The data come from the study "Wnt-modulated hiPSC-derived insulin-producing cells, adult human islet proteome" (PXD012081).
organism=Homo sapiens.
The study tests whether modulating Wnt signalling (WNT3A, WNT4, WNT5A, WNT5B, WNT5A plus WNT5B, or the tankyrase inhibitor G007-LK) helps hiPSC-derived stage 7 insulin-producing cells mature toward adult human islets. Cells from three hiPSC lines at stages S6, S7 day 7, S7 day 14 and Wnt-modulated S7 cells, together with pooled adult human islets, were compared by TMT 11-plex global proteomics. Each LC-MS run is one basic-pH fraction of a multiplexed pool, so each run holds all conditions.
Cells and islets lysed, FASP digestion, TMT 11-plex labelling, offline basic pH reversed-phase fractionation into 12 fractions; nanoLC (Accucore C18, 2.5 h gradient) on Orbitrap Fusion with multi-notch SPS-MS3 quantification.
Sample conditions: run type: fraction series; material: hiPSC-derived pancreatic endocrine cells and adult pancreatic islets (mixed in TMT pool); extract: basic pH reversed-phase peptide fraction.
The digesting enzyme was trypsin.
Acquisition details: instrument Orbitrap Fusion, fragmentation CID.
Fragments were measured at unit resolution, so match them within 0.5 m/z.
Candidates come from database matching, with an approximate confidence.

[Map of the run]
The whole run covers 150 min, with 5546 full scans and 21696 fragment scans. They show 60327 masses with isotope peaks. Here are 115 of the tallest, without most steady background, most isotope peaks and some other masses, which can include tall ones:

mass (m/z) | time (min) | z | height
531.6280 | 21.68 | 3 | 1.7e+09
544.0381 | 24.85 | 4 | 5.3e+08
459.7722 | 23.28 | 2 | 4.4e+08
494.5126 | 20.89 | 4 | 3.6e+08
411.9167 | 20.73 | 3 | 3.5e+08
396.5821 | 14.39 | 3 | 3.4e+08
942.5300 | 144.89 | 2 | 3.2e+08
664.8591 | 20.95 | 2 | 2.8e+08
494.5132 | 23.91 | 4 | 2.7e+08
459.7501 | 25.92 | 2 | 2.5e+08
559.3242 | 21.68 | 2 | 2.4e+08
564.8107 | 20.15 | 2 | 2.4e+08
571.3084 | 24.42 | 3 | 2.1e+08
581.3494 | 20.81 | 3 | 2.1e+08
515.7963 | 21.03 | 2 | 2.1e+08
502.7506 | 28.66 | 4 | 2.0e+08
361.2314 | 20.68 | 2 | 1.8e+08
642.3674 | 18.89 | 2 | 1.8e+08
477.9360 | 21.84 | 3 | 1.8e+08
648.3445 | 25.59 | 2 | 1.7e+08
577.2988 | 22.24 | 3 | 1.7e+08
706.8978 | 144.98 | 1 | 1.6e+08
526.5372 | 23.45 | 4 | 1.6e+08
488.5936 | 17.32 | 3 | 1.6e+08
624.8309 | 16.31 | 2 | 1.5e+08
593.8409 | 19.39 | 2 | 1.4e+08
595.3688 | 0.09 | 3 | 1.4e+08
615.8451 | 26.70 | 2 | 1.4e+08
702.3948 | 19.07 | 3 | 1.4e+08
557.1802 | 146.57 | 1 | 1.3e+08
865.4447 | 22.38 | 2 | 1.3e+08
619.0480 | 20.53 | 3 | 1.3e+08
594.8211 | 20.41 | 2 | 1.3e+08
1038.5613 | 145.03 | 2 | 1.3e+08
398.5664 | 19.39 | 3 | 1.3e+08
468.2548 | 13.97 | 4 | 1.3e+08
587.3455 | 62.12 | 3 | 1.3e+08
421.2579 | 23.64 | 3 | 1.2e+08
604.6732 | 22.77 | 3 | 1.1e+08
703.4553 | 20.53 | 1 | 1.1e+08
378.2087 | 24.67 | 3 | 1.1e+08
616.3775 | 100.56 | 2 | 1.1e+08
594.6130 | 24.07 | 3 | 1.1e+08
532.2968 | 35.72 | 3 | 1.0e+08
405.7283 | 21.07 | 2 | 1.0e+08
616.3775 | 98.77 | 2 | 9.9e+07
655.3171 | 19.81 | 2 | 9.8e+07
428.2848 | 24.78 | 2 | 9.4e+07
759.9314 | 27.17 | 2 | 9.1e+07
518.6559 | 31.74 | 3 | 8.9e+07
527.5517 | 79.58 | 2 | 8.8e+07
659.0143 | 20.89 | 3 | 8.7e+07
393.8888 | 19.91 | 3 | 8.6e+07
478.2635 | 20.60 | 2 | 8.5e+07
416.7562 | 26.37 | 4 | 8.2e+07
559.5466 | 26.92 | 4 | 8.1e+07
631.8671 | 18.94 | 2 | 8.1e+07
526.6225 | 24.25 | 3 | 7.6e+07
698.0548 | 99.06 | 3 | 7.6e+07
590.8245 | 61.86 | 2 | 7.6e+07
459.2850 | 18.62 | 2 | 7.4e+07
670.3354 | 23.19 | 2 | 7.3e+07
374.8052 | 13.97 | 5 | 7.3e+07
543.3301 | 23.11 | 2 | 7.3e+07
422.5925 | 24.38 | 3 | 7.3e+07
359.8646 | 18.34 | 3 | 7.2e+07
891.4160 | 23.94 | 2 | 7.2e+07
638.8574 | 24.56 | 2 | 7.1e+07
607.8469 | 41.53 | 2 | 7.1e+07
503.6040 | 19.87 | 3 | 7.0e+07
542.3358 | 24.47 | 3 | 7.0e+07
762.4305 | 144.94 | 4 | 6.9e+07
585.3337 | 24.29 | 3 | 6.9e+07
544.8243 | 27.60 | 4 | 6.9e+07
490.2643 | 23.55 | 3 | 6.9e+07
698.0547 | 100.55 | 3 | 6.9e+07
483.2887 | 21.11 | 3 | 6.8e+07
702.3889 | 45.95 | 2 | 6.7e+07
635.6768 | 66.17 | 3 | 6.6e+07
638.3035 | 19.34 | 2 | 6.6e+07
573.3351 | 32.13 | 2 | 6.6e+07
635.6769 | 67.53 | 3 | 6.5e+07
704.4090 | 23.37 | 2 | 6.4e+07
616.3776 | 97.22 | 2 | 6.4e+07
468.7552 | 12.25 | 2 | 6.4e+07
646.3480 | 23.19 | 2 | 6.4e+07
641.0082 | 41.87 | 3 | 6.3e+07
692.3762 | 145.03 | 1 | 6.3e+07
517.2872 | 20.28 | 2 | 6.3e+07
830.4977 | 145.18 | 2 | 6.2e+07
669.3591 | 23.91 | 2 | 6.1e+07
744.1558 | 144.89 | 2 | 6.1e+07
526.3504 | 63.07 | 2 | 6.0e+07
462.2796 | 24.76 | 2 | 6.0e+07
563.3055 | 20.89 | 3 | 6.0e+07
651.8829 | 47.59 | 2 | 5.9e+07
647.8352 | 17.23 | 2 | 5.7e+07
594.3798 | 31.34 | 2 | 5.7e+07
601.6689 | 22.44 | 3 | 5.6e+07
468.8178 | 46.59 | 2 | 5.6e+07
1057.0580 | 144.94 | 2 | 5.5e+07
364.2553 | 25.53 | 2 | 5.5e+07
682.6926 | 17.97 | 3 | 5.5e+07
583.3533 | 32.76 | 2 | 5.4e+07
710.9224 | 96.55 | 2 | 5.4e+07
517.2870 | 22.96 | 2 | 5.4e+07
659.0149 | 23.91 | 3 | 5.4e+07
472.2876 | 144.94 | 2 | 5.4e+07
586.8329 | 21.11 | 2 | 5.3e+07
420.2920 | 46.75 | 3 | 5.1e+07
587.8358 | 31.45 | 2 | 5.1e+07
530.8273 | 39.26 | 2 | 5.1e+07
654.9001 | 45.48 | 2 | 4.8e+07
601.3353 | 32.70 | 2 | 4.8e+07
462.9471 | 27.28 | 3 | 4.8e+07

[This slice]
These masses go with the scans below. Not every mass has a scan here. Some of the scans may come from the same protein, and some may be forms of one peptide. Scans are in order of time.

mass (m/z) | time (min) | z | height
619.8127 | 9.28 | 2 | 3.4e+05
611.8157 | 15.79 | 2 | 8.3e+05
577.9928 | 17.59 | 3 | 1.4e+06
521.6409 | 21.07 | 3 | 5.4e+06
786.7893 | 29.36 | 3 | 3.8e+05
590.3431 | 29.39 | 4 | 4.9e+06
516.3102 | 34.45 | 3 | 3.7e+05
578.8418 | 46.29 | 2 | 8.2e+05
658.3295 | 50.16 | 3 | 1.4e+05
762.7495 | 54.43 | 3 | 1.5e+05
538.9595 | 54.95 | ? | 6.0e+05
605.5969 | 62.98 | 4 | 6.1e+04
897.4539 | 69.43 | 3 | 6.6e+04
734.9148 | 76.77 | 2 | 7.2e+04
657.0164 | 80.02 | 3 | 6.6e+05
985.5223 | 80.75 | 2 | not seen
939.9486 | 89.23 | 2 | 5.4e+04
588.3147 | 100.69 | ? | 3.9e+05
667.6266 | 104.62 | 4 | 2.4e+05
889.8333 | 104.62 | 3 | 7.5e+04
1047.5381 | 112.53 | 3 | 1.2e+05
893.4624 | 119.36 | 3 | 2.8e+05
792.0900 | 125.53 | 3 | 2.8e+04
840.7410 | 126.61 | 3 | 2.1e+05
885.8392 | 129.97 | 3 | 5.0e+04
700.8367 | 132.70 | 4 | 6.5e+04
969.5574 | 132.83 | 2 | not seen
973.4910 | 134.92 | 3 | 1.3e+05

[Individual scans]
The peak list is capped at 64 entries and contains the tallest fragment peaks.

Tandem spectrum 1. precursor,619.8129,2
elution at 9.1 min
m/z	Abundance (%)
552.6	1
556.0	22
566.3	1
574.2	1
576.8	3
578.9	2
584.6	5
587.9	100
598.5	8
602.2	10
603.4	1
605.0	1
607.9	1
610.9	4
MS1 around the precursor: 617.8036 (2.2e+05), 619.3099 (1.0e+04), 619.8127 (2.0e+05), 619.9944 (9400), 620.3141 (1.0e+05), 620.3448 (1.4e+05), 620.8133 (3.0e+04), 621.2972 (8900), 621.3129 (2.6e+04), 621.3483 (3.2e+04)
Peaks accounted for: precursor-H2O 2+ = 610.9
Match: (+229.16)-LM(+15.99)NQM(+15.99)NAR
Confidence in the match: 60%

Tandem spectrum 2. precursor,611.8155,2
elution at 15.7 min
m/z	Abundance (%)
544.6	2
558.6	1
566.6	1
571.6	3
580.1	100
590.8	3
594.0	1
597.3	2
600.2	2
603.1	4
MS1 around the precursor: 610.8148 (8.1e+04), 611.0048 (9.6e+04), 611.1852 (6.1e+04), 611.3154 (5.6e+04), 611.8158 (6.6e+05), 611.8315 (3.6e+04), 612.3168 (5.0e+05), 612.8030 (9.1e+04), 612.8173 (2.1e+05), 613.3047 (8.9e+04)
Peaks accounted for: none made
Match: (+229.16)-LMNQM(+15.99)NAR
Confidence in the match: 30%
Not ruled out: (+229.16)-LM(+15.99)NQMNAR, 30%

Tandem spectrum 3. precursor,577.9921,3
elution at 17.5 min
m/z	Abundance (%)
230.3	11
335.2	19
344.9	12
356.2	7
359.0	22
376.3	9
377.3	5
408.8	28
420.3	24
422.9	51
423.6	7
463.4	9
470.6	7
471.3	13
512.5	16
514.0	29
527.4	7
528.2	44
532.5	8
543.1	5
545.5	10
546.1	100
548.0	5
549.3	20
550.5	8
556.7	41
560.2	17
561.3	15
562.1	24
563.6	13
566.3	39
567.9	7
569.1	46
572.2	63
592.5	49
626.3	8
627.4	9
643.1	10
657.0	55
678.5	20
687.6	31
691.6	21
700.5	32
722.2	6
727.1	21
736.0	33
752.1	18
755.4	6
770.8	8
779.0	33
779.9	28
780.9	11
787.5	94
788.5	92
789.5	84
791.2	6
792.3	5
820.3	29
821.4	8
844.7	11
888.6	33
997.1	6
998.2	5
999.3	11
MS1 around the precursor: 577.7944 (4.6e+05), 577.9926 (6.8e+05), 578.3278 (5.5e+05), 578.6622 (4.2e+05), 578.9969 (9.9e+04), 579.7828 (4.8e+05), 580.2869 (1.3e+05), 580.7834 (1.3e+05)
Peaks accounted for: precursor-H2O 3+ = 572.2; b(7) 2+ = 657.0; b(3) 2+ = 422.9; b(6) 2+ = 592.5; b(5) 2+ = 528.2; y(8) = 888.6; b(9) 2+ = 736.0; b(8) 2+ = 700.5; y(10) 2+ = 687.6; y(4) = 420.3; b(2) 2+ or b(1) = 359.0; b(9)-H2O 2+ = 727.1; b(8)-H2O 2+ = 691.6; y(5) = 549.3; y(6) or y(10)-H2O 2+ = 678.5; b(4) 2+ = 471.3; b(3) = 844.7; y(5) isotope = 550.5
Match: (+229.16)-EK(+229.16)QPLEESASR
Confidence in the match: 99%

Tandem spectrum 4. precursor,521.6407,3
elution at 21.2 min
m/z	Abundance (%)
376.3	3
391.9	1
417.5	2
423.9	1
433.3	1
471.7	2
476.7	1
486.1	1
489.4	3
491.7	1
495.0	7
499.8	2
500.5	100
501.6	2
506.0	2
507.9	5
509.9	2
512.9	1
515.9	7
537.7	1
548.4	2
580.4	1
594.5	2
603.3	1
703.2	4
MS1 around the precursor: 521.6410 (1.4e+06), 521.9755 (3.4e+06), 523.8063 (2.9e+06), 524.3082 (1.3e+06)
Peaks accounted for: precursor-H2O 3+ = 515.9; y(1) = 376.3; y(2) = 489.4; b(6)-H2O 2+ = 471.7
Match: (+229.16)-RLAM(+15.99)ENNIK(+229.16)
Confidence in the match: 90%

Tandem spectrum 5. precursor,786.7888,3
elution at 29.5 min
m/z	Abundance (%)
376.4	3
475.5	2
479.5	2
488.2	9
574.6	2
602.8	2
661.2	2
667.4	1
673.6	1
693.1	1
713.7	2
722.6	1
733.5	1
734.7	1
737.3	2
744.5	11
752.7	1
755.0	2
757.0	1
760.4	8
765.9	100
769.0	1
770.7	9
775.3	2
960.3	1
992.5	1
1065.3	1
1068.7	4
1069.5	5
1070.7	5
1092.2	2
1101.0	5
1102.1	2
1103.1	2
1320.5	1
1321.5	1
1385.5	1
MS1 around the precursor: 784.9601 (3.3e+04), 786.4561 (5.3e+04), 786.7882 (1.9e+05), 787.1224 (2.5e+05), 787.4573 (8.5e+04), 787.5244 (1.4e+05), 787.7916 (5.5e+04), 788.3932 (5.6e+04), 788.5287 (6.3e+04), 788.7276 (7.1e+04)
Peaks accounted for: y(8) 3+ or y(4) 2+ = 488.2; y(1) = 376.4
Match: (+229.16)-K(+229.16)YM(+15.99)EENDQLK(+229.16)K(+229.16)
Confidence in the match: 90%

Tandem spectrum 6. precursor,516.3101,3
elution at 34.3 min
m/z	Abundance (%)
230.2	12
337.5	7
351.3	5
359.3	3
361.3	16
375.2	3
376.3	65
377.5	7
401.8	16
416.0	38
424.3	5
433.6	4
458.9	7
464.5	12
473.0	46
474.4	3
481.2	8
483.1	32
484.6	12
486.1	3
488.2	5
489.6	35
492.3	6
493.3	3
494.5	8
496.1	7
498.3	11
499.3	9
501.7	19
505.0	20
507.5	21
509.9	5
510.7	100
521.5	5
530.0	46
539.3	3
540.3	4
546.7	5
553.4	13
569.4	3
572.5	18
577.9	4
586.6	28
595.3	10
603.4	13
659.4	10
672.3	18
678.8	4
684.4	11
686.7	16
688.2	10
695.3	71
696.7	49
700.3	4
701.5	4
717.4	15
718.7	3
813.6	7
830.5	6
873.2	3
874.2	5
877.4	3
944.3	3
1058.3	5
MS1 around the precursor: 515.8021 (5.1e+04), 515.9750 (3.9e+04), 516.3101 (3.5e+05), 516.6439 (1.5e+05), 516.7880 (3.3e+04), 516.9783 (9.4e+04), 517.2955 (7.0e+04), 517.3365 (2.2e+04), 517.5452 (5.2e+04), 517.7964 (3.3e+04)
Peaks accounted for: precursor-H2O 3+ = 510.7; y(1) = 376.3; b(7) 2+ = 530.0; b(6) 2+ = 473.0; b(5) 2+ = 416.0; y(6) 2+ = 489.6; b(8) 2+ = 586.6; y(8)-H2O 2+ = 572.5; y(4) = 717.4; b(3)-NH3 = 553.4; y(3) = 603.4; y(1) isotope = 377.5; b(5) = 830.5; b(4) 2+ = 351.3
Match: (+229.16)-RLAMENNIK(+229.16)
Confidence in the match: 99%

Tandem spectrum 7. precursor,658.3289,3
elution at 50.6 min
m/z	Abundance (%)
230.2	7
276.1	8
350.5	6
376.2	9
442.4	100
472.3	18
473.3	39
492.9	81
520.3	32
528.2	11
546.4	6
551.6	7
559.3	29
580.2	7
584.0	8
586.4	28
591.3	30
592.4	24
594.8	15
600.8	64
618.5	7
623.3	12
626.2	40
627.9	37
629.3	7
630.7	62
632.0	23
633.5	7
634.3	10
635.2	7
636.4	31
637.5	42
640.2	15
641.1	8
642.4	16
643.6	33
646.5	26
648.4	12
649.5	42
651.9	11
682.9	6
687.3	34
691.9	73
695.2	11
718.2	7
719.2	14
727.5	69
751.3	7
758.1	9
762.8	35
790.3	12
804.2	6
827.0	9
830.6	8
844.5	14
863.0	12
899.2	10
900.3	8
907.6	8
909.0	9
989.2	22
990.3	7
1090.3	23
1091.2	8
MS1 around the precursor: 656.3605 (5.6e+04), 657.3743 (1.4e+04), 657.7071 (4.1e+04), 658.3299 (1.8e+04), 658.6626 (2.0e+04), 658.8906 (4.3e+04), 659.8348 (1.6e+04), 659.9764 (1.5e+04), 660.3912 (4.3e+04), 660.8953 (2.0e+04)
Peaks accounted for: y(7) 2+ = 492.9; y(12) 2+ = 691.9; y(13) 2+ = 727.5; y(16) 3+ = 600.8; b(13) 2+ = 637.5; y(10) 2+ = 627.9; y(14) 2+ = 762.8; b(4) = 520.3; b(5) = 591.3; b(11) = 1090.3; b(10) = 989.2; b(7) = 719.2; b(8) = 790.3; y(8) 2+ = 528.2; y(1) = 376.2; y(15) 2+ = 827.0; b(11) isotope = 1091.2; b(10) isotope = 990.3; y(15) 3+ = 551.6; y(12)-H2O 2+ = 682.9
Match: (+42.01)-MFQAAGAAQATPSHDAK(+229.16)
Confidence in the match: 99%

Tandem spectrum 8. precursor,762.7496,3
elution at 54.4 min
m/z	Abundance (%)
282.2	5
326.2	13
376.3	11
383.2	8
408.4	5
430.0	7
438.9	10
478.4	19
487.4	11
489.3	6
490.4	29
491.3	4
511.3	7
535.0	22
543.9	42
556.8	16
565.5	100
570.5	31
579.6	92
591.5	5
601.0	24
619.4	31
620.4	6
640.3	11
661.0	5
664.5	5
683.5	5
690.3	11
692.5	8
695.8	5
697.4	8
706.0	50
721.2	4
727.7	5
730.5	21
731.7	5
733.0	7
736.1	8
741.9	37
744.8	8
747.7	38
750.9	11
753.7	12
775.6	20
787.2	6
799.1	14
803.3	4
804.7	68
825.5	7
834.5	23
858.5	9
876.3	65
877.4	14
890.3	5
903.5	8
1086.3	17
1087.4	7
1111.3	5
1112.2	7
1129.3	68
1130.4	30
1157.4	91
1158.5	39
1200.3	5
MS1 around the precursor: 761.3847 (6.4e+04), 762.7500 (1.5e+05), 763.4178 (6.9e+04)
Peaks accounted for: y(9) 2+ = 565.5; b(10) 2+ = 579.6; b(10) = 1157.4; y(6) = 804.7; b(7) = 876.3; y(12) 2+ = 706.0; b(9) 2+ = 543.9; b(10) isotope = 1158.5; b(13) 2+ = 741.9; b(10)-H2O 2+ = 570.5; y(3) = 619.4; y(2) = 490.4; y(10) 2+ = 601.0; b(16) 2+ = 834.5; b(9)-H2O 2+ = 535.0; y(5)-NH3 = 730.5; b(6) = 775.6; b(7) isotope = 877.4; b(15) 2+ = 799.1; y(1) = 376.3; y(4) = 690.3; b(8) 2+ = 487.4; b(7) 2+ = 438.9; b(7)-H2O = 858.5; y(7) = 903.5; b(12) 2+ = 692.5; b(13)-H2O 2+ = 733.0; b(16)-H2O 2+ = 825.5; b(3) = 489.3; y(3) isotope = 620.4; b(12)-H2O 2+ = 683.5; y(2) isotope = 491.3
Match: (+229.16)-STATGQTPLAPEVGGAENK(+229.16)
Confidence in the match: 99%

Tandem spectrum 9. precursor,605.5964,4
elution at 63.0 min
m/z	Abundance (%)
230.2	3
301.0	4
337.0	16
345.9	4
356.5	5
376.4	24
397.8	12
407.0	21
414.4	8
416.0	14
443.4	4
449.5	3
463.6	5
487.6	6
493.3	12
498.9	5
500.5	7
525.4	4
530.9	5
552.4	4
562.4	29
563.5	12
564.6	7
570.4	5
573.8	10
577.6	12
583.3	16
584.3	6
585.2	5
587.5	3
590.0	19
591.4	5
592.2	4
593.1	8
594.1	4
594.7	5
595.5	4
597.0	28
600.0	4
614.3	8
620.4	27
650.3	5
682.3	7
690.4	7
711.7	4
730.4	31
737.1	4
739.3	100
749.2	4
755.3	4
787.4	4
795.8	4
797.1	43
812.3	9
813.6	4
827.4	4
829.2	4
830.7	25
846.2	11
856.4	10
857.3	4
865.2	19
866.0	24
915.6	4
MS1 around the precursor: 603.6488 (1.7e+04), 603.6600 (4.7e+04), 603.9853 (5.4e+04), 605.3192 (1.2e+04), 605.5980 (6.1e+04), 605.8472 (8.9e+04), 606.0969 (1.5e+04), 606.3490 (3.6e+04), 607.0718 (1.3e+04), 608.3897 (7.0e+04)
Peaks accounted for: y(10) 2+ or b(12) 2+ = 739.3; b(13) 2+ = 797.1; y(2) = 562.4; b(15) 3+ = 620.4; b(6) = 830.7; y(1) = 376.4; b(4)-H2O = 583.3; b(6) 2+ = 416.0; y(2) isotope = 563.5; y(10) 3+ = 493.3; b(14) 3+ = 577.6; y(12) 2+ = 846.2; y(11) 2+ = 795.8; b(2) = 443.4
Match: (+229.16)-NVGTQTLPARPLDHQWK(+229.16)
Confidence in the match: 99%

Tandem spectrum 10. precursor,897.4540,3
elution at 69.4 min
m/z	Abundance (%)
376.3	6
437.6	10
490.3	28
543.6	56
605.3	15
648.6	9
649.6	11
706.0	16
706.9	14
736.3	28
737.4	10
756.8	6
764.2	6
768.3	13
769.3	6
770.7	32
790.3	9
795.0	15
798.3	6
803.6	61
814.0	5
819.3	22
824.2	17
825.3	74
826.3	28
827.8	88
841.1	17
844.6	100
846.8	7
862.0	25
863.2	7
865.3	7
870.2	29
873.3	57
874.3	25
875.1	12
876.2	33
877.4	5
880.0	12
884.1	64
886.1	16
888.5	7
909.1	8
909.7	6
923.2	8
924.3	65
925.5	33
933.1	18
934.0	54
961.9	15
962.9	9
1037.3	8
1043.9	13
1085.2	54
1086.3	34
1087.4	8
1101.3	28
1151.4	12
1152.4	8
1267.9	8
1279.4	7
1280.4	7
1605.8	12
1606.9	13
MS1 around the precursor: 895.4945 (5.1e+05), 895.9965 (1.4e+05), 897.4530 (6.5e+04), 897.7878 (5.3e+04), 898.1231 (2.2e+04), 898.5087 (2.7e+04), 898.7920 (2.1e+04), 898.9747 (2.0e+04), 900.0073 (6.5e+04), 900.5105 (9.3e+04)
Peaks accounted for: b(12) 2+ = 827.8; y(5) = 825.3; y(6) = 924.3; b(13) 2+ = 884.1; y(12) 2+ = 803.6; b(5) = 873.3; b(7) 2+ = 543.6; b(7) = 1085.2; b(7) isotope = 1086.3; y(6) isotope = 925.5; b(11) 2+ = 770.7; b(4) = 736.3; b(17) 2+ = 1101.3; y(2) = 490.3; y(5) isotope = 826.3; b(5) isotope = 874.3; b(10) 2+ = 706.0; y(3) = 605.3; b(15) 2+ = 961.9; b(16) 2+ = 1043.9; y(12) isotope = 1606.9; y(4) = 768.3; y(12) = 1605.8; y(8) = 1151.4; b(4) isotope = 737.4; b(5) 2+ = 437.6; b(9) 2+ = 648.6; y(7) = 1037.3; y(8) isotope = 1152.4; b(9)-NH3 = 1279.4; y(4) isotope = 769.3; y(14) 2+ = 909.7; y(1) = 376.3
Match: (+229.16)-YLTEHPDPNNENIVGYN(+0.98)NK(+229.16)
Confidence in the match: 98%

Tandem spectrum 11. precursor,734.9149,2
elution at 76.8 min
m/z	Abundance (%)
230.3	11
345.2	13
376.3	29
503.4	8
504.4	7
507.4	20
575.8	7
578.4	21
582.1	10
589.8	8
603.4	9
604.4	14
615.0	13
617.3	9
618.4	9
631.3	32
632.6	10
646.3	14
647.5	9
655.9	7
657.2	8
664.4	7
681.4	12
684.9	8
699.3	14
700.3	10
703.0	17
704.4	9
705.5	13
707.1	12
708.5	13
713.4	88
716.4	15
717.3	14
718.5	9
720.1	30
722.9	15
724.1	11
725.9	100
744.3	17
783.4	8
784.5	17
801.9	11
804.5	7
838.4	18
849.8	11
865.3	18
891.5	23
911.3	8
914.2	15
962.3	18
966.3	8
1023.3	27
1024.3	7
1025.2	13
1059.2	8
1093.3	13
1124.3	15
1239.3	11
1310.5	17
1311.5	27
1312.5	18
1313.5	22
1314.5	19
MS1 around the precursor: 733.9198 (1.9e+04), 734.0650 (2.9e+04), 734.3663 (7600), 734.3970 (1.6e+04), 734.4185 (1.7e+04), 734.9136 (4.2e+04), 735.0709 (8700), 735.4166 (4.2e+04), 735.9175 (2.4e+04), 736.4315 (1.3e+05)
Peaks accounted for: precursor-H2O 2+ = 725.9; b(4) = 631.3; y(1) = 376.3; b(6) = 891.5; y(3) = 578.4; y(2) = 507.4; y(5) = 838.4; b(7) = 962.3; b(5) = 744.3; b(1) = 345.2; y(6) = 966.3; b(3) = 503.4
Match: (+229.16)-DTGQIFAMK(+229.16)
Confidence in the match: 99%

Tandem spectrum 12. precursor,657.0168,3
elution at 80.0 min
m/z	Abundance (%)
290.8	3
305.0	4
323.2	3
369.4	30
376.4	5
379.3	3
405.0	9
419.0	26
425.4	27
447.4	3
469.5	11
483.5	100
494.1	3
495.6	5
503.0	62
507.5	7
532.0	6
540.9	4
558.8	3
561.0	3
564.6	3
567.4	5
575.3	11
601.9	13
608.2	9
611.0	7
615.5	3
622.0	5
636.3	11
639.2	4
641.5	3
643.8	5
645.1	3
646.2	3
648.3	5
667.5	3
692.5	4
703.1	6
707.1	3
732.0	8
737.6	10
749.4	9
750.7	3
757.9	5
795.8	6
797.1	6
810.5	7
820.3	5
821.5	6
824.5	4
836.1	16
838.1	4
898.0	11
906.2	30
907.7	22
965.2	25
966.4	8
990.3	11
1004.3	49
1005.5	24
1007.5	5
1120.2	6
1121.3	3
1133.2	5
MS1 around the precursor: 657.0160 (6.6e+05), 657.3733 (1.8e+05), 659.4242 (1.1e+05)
Peaks accounted for: b(7) 2+ = 483.5; y(9) 2+ = 503.0; y(9) = 1004.3; b(5) 2+ = 369.4; b(6) 2+ = 419.0; b(7) = 965.2; y(9) isotope = 1005.5; b(10)-H2O 2+ = 601.9; y(5) = 636.3; b(9) 2+ = 575.3; b(15) 2+ = 898.0; y(6) = 749.4; b(4) = 608.2; b(7) isotope = 966.4; b(12) 2+ = 732.0; b(10) 2+ = 611.0; b(13) 2+ = 795.8; y(10) 2+ = 567.4; y(7) = 820.3; b(14) 2+ = 824.5; y(3) = 379.3; b(11) 2+ = 667.5
Match: (+229.16)-AHGLEVEPSALEQGFR
Confidence in the match: 99%

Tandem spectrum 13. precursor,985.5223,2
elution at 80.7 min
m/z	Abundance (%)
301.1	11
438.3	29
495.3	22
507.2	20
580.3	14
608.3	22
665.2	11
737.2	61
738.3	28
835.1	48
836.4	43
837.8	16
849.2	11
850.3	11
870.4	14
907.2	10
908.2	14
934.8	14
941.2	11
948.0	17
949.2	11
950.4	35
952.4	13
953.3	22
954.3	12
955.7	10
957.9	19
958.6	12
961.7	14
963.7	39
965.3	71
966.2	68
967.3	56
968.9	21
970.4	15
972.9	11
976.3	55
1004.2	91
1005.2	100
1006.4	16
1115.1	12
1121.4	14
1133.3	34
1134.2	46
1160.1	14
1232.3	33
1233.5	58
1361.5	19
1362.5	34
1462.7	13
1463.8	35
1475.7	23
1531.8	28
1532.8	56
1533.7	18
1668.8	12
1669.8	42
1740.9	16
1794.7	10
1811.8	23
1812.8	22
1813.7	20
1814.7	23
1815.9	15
Peaks accounted for: y(9) = 1004.2; b(7) = 965.3; b(5) = 737.2; precursor-H2O 2+ = 976.3; y(15) 2+ = 835.1; b(6) = 836.4; y(10) = 1133.3; y(11) = 1232.3; b(5) isotope = 738.3; y(14) = 1531.8; b(4) = 608.3; b(3) = 495.3; y(4) = 507.2; y(12) = 1361.5; b(12) = 1462.7; y(15) = 1668.8; b(1) = 301.1; b(15) = 1794.7; y(8) = 907.2
Match: (+229.16)-AHGLEVEPSALEQGFR as its M+1 isotope
Confidence in the match: 95%

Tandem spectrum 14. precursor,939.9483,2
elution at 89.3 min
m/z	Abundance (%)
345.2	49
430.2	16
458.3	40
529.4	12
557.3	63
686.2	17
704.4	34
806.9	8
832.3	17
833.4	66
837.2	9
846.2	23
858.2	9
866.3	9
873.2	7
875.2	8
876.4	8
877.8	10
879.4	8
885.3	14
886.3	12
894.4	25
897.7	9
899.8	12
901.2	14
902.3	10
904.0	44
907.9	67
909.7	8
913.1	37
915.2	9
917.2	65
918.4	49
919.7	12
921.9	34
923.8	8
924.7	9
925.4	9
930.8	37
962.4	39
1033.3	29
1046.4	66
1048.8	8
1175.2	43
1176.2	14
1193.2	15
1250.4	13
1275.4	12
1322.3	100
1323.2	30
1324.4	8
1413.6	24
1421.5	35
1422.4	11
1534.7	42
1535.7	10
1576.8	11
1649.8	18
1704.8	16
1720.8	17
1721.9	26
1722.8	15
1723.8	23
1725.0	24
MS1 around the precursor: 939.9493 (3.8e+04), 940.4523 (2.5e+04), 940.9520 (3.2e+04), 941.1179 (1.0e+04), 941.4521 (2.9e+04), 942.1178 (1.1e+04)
Peaks accounted for: y(10) = 1322.3; y(8) = 1046.4; b(5) = 833.4; y(7) = 917.2; b(3) = 557.3; b(1) = 345.2; y(12) = 1534.7; b(2) = 458.3; b(6) = 962.4; precursor-H2O 2+ = 930.8; y(11) = 1421.5; b(4) = 704.4; y(10) isotope = 1323.2; b(10) = 1413.6; y(6) = 846.2; y(5) = 686.2; b(12) = 1704.8; a(2) = 430.2; b(9) = 1250.4; a(3) = 529.4; y(11) isotope = 1422.4; b(11) = 1576.8; y(12) isotope = 1535.7
Match: (+229.16)-DLVFEEAC(+57.02)GYYQR
Confidence in the match: 99%

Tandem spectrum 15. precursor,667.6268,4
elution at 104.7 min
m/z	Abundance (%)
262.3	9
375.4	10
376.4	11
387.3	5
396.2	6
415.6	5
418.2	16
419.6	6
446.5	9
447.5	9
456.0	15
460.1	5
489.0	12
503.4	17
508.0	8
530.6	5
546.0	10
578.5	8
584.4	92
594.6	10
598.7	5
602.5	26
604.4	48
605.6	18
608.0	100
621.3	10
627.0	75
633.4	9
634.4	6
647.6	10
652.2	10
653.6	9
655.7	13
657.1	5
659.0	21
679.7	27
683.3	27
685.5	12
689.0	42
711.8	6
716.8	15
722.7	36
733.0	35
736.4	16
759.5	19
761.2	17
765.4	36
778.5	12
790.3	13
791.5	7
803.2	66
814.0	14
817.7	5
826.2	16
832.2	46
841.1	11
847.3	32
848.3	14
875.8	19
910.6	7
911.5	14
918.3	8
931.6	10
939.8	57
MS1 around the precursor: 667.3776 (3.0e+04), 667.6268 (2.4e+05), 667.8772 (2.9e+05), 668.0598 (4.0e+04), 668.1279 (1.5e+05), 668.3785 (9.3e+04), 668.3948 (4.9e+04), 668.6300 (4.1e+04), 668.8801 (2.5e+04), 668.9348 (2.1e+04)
Peaks accounted for: b(13) 3+ = 608.0; b(12) 3+ = 584.4; b(18) 3+ = 803.2; b(14) 2+ = 939.8; y(5) = 604.4; b(19) 3+ = 832.2; b(15) 3+ = 689.0; b(17) 3+ = 765.4; b(16) 3+ = 722.7; b(9) 2+ = 733.0; y(7) = 847.3; b(12) 2+ = 875.8; b(10) 2+ = 761.2; y(4) = 503.4; y(7) isotope = 848.3; b(13) 2+ = 911.5; y(6) = 790.3; y(3) = 375.4; y(2) = 262.3; b(3) 2+ = 419.6
Match: (+229.16)-HK(+229.16)IPVM(+15.99)ALVGNDAGWTQISR
Confidence in the match: 99%

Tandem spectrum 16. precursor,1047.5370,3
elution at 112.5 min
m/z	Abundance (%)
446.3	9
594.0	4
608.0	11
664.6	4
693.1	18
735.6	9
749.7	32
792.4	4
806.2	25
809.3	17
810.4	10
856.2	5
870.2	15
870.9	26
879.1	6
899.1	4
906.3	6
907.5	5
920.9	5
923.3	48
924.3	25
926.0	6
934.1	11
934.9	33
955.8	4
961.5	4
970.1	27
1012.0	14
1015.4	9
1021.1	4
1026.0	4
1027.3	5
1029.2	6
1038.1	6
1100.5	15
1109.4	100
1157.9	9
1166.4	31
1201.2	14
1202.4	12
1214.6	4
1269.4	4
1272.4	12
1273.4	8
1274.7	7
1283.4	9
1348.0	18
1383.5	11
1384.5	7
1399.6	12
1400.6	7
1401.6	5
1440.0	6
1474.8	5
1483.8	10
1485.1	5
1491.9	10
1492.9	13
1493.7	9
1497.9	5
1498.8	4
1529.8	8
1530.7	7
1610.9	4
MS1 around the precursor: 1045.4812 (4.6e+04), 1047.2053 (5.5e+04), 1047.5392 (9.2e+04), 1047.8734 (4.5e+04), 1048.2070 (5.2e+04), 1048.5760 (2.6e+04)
Peaks accounted for: b(17) 2+ = 1109.4; b(22) 3+ = 923.3; b(14) 2+ = 934.9; b(11) 2+ = 749.7; b(18) 2+ = 1166.4; b(15) 2+ = 970.1; b(12) 2+ = 806.2; b(21) 2+ = 1348.0; y(7) = 809.3; b(17)-NH3 2+ or b(17)-H2O 2+ = 1100.5; y(24) 2+ = 1399.6; b(22) 2+ or y(12)-H2O = 1383.5; b(8) 2+ = 608.0; b(24) 2+ = 1483.8; y(7) isotope = 810.4; b(20) 2+ = 1283.4; y(4) = 446.3; b(18)-H2O 2+ or b(18)-NH3 2+ = 1157.9; b(20)-H2O 2+ = 1274.7; y(15) 2+ = 879.1; b(23) 2+ = 1440.0; y(8)-H2O = 906.3; b(11) = 1497.9; b(11) isotope = 1498.8; b(8) = 1214.6; b(12) = 1610.9; y(7)-NH3 = 792.4
Match: (+229.16)-LNQSQREELGLIEQAYDN(+0.98)PHEALSR
Confidence in the match: 70%
Not ruled out: (+229.16)-LNQSQREELGLIEQ(+0.98)AYDNPHEALSR, 15%

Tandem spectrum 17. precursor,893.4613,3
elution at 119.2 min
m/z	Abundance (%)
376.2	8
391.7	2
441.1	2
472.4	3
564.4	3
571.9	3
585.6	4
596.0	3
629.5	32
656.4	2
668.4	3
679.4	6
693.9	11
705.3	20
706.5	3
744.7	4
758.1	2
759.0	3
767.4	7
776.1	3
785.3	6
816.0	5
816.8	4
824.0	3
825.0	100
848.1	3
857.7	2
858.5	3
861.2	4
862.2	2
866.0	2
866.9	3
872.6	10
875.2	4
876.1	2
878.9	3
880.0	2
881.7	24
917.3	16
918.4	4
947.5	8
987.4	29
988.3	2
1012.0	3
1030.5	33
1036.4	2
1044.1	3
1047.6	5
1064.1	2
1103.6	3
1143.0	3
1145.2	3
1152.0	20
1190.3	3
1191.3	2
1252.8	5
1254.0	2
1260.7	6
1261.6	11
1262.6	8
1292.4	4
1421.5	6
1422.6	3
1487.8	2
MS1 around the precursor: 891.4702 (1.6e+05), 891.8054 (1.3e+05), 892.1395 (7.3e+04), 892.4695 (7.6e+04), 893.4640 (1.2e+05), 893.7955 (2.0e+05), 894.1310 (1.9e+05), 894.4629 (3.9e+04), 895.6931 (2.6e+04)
Peaks accounted for: b(10) 2+ = 825.0; y(9) = 1030.5; b(7) 2+ = 629.5; b(13) 2+ = 987.4; b(11) 2+ = 881.7; y(6) = 705.3; b(16) 2+ = 1152.0; y(8) = 917.3; b(8) 2+ = 693.9; b(11)-H2O 2+ = 872.6; y(14) 2+ = 947.5; y(3) = 376.2; y(12) = 1421.5; b(5) = 785.3; y(16) 2+ = 1047.6; b(18) 2+ = 1252.8; y(8) isotope = 918.4; y(11) = 1292.4; y(15) 2+ = 1012.0; y(6) isotope = 706.5; b(14) 2+ = 1044.1; y(12) isotope = 1422.6; b(2) = 472.4; b(4) = 656.4
Match: (+229.16)-NQLAEK(+229.16)DEFDIPDLTDNSR
Confidence in the match: 99%

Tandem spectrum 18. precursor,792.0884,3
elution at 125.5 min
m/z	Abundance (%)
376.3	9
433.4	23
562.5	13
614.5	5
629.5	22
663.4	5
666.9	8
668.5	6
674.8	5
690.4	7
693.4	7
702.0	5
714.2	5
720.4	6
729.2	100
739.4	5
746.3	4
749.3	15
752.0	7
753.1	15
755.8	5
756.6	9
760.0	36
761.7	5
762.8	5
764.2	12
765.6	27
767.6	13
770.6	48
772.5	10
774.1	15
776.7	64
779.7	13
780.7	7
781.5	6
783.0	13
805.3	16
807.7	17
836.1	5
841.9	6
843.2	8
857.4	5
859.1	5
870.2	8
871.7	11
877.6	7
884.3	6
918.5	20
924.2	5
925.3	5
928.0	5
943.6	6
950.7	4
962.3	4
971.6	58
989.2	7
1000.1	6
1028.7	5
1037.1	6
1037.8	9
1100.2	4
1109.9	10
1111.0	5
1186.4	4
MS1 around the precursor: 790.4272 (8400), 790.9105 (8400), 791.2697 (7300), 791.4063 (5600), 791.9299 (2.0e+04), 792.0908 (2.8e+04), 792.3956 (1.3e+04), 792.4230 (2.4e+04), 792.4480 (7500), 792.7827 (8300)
Peaks accounted for: none made
Match: no peptide assigned

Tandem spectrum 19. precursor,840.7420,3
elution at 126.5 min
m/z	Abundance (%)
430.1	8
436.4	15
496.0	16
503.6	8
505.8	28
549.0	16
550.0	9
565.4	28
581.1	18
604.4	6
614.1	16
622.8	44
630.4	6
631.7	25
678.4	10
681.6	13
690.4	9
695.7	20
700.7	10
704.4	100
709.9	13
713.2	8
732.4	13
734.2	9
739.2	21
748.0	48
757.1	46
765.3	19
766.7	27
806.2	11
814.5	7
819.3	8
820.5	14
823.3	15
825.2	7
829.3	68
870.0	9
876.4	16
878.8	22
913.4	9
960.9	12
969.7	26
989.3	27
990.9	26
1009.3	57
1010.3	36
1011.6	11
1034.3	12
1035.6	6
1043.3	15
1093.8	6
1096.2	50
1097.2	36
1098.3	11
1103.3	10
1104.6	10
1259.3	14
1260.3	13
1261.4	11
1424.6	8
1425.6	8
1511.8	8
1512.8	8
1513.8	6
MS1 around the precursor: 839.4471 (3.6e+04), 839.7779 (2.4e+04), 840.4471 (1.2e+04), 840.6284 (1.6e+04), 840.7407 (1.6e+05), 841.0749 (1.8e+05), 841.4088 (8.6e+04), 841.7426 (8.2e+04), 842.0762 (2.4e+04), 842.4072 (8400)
Peaks accounted for: y(8) = 1009.3; y(9) = 1096.2; y(9) isotope = 1097.2; y(8) isotope = 1010.3; b(7) = 989.3; y(13) 2+ = 766.7; b(10) 2+ = 631.7; b(14) 2+ = 878.8; y(6) = 765.3; b(6) = 876.4; b(17) 2+ = 1043.3; y(14) 2+ = 823.3; y(10) = 1259.3; y(10) isotope = 1260.3; b(4) = 732.4; y(5) = 678.4; b(8) = 1103.3; b(5) = 819.3; b(11) = 1424.6; b(11) 2+ = 713.2; b(12) = 1511.8; b(12) isotope = 1512.8; b(11) isotope = 1425.6; y(10) 2+ = 630.4; b(3) = 604.4; b(18) 2+ = 1093.8
Match: (+229.16)-C(+57.02)LTQSGINGTYSPFSLETC(+57.02)R
Confidence in the match: 99%

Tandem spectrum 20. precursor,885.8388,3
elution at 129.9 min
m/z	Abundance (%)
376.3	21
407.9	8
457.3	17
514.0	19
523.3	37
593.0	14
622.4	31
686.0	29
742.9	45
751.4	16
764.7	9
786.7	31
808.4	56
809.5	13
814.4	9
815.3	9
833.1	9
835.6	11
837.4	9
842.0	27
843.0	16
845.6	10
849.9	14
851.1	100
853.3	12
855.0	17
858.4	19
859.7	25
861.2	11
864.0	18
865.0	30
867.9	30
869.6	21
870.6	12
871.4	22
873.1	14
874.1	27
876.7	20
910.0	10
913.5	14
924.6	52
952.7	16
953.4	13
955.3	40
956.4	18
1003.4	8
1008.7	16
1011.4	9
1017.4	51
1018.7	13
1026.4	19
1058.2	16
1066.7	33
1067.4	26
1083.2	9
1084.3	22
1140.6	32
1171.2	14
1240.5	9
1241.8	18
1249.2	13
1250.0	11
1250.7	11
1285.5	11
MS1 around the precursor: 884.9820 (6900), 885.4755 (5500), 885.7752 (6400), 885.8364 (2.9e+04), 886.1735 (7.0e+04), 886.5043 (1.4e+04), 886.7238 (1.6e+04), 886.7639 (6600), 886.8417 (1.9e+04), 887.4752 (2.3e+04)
Peaks accounted for: b(13) 2+ = 851.1; y(5) = 808.4; b(14) 2+ = 924.6; b(16) 2+ = 1017.4; b(11) 2+ = 742.9; y(6) = 955.3; y(2) = 523.3; b(7)-NH3 or b(17) 2+ = 1066.7; b(18) 2+ = 1140.6; b(12) 2+ = 786.7; y(3) = 622.4; b(10) 2+ = 686.0; y(1) = 376.3; b(6) 2+ = 514.0; b(9) = 1241.8; y(6) isotope = 956.4; b(5) 2+ = 457.3; b(6)-H2O or b(16)-H2O 2+ = 1008.7; y(4) = 751.4; b(17)-H2O 2+ = 1058.2; b(5) = 913.5; b(8) 2+ = 593.0; y(5) isotope = 809.5; b(15) 2+ = 953.4; y(9) = 1285.5; b(4) = 814.4; b(4) 2+ = 407.9
Match: (+229.16)-AK(+229.16)GVVIGTGENSEFGEVFK(+229.16)
Confidence in the match: 99%

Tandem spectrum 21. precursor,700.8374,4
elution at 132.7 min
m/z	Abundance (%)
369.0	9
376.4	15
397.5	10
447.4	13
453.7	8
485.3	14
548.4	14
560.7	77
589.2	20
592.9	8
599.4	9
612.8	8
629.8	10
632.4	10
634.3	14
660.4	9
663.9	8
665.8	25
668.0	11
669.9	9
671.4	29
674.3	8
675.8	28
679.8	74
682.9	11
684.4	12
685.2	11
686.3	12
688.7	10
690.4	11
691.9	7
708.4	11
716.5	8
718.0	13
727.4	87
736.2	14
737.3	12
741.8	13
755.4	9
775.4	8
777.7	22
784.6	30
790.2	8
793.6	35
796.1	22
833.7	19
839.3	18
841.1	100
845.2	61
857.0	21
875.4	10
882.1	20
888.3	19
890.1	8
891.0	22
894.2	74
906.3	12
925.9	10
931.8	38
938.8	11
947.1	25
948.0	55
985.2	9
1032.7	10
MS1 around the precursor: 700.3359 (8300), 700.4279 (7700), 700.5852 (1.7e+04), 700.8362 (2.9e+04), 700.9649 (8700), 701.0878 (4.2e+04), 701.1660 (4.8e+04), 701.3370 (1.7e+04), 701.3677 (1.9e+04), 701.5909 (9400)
Peaks accounted for: y(14) 2+ = 841.1; y(13) 2+ = 784.6; b(3) = 589.2; b(4) = 736.2; b(6) = 906.3; y(18) 2+ = 1032.7; b(6) 2+ = 453.7
Match: (+229.16)-EMVM(+15.99)GLNVLDPHTSHSWLC(+57.02)DGR as its M+1 isotope
Confidence in the match: 75%
Not ruled out: (+229.16)-EM(+15.99)VMGLNVLDPHTSHSWLC(+57.02)DGR as its M+1 isotope, 25%

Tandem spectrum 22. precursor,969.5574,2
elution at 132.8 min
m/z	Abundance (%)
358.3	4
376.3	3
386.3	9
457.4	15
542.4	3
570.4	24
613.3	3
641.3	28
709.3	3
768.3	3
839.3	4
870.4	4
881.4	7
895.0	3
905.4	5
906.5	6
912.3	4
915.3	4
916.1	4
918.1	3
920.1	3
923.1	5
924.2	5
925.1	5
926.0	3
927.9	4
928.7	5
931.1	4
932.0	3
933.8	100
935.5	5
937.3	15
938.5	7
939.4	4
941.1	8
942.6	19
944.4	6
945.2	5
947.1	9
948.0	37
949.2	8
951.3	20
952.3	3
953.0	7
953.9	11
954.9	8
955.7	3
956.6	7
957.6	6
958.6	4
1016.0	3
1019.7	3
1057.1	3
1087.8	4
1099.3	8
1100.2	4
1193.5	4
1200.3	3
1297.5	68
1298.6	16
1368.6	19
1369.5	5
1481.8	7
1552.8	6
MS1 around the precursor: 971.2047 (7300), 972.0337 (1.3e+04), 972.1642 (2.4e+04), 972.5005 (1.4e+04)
Peaks accounted for: y(12) = 1297.5; b(5) = 641.3; b(4) = 570.4; y(13) = 1368.6; y(12) isotope = 1298.6; b(3) = 457.4; b(2) = 386.3; y(10) = 1099.3; y(14) = 1481.8; y(15) = 1552.8; y(13) isotope = 1369.5; y(10) isotope = 1100.2; b(7) = 839.3; a(2) = 358.3; b(11) = 1193.5; a(4) = 542.4; a(5) = 613.3
Match: (+229.16)-GVALAPTPSAVVC(+57.02)TLPR
Confidence in the match: 99%

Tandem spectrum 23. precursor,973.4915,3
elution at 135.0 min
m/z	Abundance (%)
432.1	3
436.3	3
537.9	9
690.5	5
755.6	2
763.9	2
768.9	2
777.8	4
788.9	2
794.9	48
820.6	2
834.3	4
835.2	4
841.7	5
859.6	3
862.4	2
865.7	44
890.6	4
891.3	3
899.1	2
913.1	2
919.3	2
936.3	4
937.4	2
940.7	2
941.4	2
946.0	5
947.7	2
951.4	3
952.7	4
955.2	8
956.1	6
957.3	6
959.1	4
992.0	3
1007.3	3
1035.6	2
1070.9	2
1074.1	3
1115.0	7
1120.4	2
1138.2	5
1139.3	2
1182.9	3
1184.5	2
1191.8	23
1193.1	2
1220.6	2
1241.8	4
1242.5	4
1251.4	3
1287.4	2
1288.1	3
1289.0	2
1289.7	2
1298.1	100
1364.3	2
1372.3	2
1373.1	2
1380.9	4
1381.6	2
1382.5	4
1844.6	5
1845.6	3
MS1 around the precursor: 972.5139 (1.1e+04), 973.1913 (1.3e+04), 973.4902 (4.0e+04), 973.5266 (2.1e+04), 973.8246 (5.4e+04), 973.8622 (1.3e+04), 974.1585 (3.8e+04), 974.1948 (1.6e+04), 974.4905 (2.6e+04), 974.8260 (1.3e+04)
Peaks accounted for: y(17)-H2O 2+ or y(17)-NH3 2+ = 865.7; b(7) 2+ = 537.9; y(21) 2+ = 1115.0; y(18) = 1844.6; y(10) = 1138.2; b(13) 2+ = 777.8; b(9) = 1242.5; b(14) 2+ = 834.3; y(8) = 936.3; b(2) = 432.1; y(11) = 1251.4; y(9) = 1007.3; y(18) isotope = 1845.6; b(17) 2+ = 992.0; y(24) 2+ = 1287.4; y(10) isotope = 1139.3; y(8) isotope = 937.4
Match: (+229.16)-DSEELRDPAGPGTLIMATGVQDFNR
Confidence in the match: 99%

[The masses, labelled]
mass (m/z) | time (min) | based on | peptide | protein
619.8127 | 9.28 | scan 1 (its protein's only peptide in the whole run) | (+229.16)-LM(+15.99)NQM(+15.99)NAR (uncertain) | HSDL2, if the peptide is right (rests on one peptide)
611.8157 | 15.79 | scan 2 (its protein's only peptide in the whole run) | (+229.16)-LMNQM(+15.99)NAR (only a guess) | HSDL2, if the peptide is right (rests on one peptide)
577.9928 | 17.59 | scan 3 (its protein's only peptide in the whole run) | (+229.16)-EK(+229.16)QPLEESASR | MRM3 (rests on one peptide)
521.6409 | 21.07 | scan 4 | (+229.16)-RLAM(+15.99)ENNIK(+229.16) | DBT
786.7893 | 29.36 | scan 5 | (+229.16)-K(+229.16)YM(+15.99)EENDQLK(+229.16)K(+229.16) | BCAP31
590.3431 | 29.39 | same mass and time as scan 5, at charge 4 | (+229.16)-K(+229.16)YM(+15.99)EENDQLK(+229.16)K(+229.16) | BCAP31
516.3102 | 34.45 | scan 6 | (+229.16)-RLAMENNIK(+229.16) | DBT
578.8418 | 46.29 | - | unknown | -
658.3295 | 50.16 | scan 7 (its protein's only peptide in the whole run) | (+42.01)-MFQAAGAAQATPSHDAK(+229.16) | LIMD2 (rests on one peptide)
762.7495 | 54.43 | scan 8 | (+229.16)-STATGQTPLAPEVGGAENK(+229.16) | KDM3B
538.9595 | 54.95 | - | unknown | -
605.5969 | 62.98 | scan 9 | (+229.16)-NVGTQTLPARPLDHQWK(+229.16) | CDC42BPG
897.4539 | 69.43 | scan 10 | (+229.16)-YLTEHPDPNNENIVGYN(+0.98)NK(+229.16) | PRPF8
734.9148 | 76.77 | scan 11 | (+229.16)-DTGQIFAMK(+229.16) | CDC42BPG
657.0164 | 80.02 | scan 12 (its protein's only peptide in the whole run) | (+229.16)-AHGLEVEPSALEQGFR | HDHD3 (rests on one peptide)
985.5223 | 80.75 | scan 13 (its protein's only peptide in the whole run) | (+229.16)-AHGLEVEPSALEQGFR as its M+1 isotope | HDHD3 (rests on one peptide)
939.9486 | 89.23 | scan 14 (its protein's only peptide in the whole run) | (+229.16)-DLVFEEAC(+57.02)GYYQR | HPS6 (rests on one peptide)
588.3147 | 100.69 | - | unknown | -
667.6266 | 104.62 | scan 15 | (+229.16)-HK(+229.16)IPVM(+15.99)ALVGNDAGWTQISR | ILVBL
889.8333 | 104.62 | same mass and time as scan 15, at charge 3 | (+229.16)-HK(+229.16)IPVM(+15.99)ALVGNDAGWTQISR | ILVBL
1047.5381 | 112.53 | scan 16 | (+229.16)-LNQSQREELGLIEQAYDN(+0.98)PHEALSR (uncertain) | PRPF8
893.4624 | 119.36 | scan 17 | (+229.16)-NQLAEK(+229.16)DEFDIPDLTDNSR | CDC42BPG
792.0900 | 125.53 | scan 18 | unknown | -
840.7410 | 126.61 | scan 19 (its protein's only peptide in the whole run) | (+229.16)-C(+57.02)LTQSGINGTYSPFSLETC(+57.02)R | GCA (rests on one peptide)
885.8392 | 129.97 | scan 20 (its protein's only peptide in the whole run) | (+229.16)-AK(+229.16)GVVIGTGENSEFGEVFK(+229.16) | ATP2C1 (rests on one peptide)
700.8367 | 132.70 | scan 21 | (+229.16)-EMVM(+15.99)GLNVLDPHTSHSWLC(+57.02)DGR as its M+1 isotope (site uncertain) | KDM3B
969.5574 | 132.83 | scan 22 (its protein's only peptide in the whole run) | (+229.16)-GVALAPTPSAVVC(+57.02)TLPR | PLCL2 (rests on one peptide)
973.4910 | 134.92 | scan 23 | (+229.16)-DSEELRDPAGPGTLIMATGVQDFNR | GRAMD4

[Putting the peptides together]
- Scans 8 and 21: 2 peptides of Lysine-specific demethylase 3B (KDM3B, Q7LBC6). These scans cover residues 386-404 and 1368-1389 of its 1761 residues.
- Scans 9, 11 and 17: 3 peptides of Serine/threonine-protein kinase MRCK gamma (CDC42BPG, Q6DT37). These scans cover residues 92-100, 714-730 and 1380-1398 of its 1551 residues.
- Scans 10 and 16: 2 peptides of Pre-mRNA-processing-splicing factor 8 (PRPF8, Q6P2Q9). These scans cover residues 856-880 and 1113-1131 of its 2335 residues.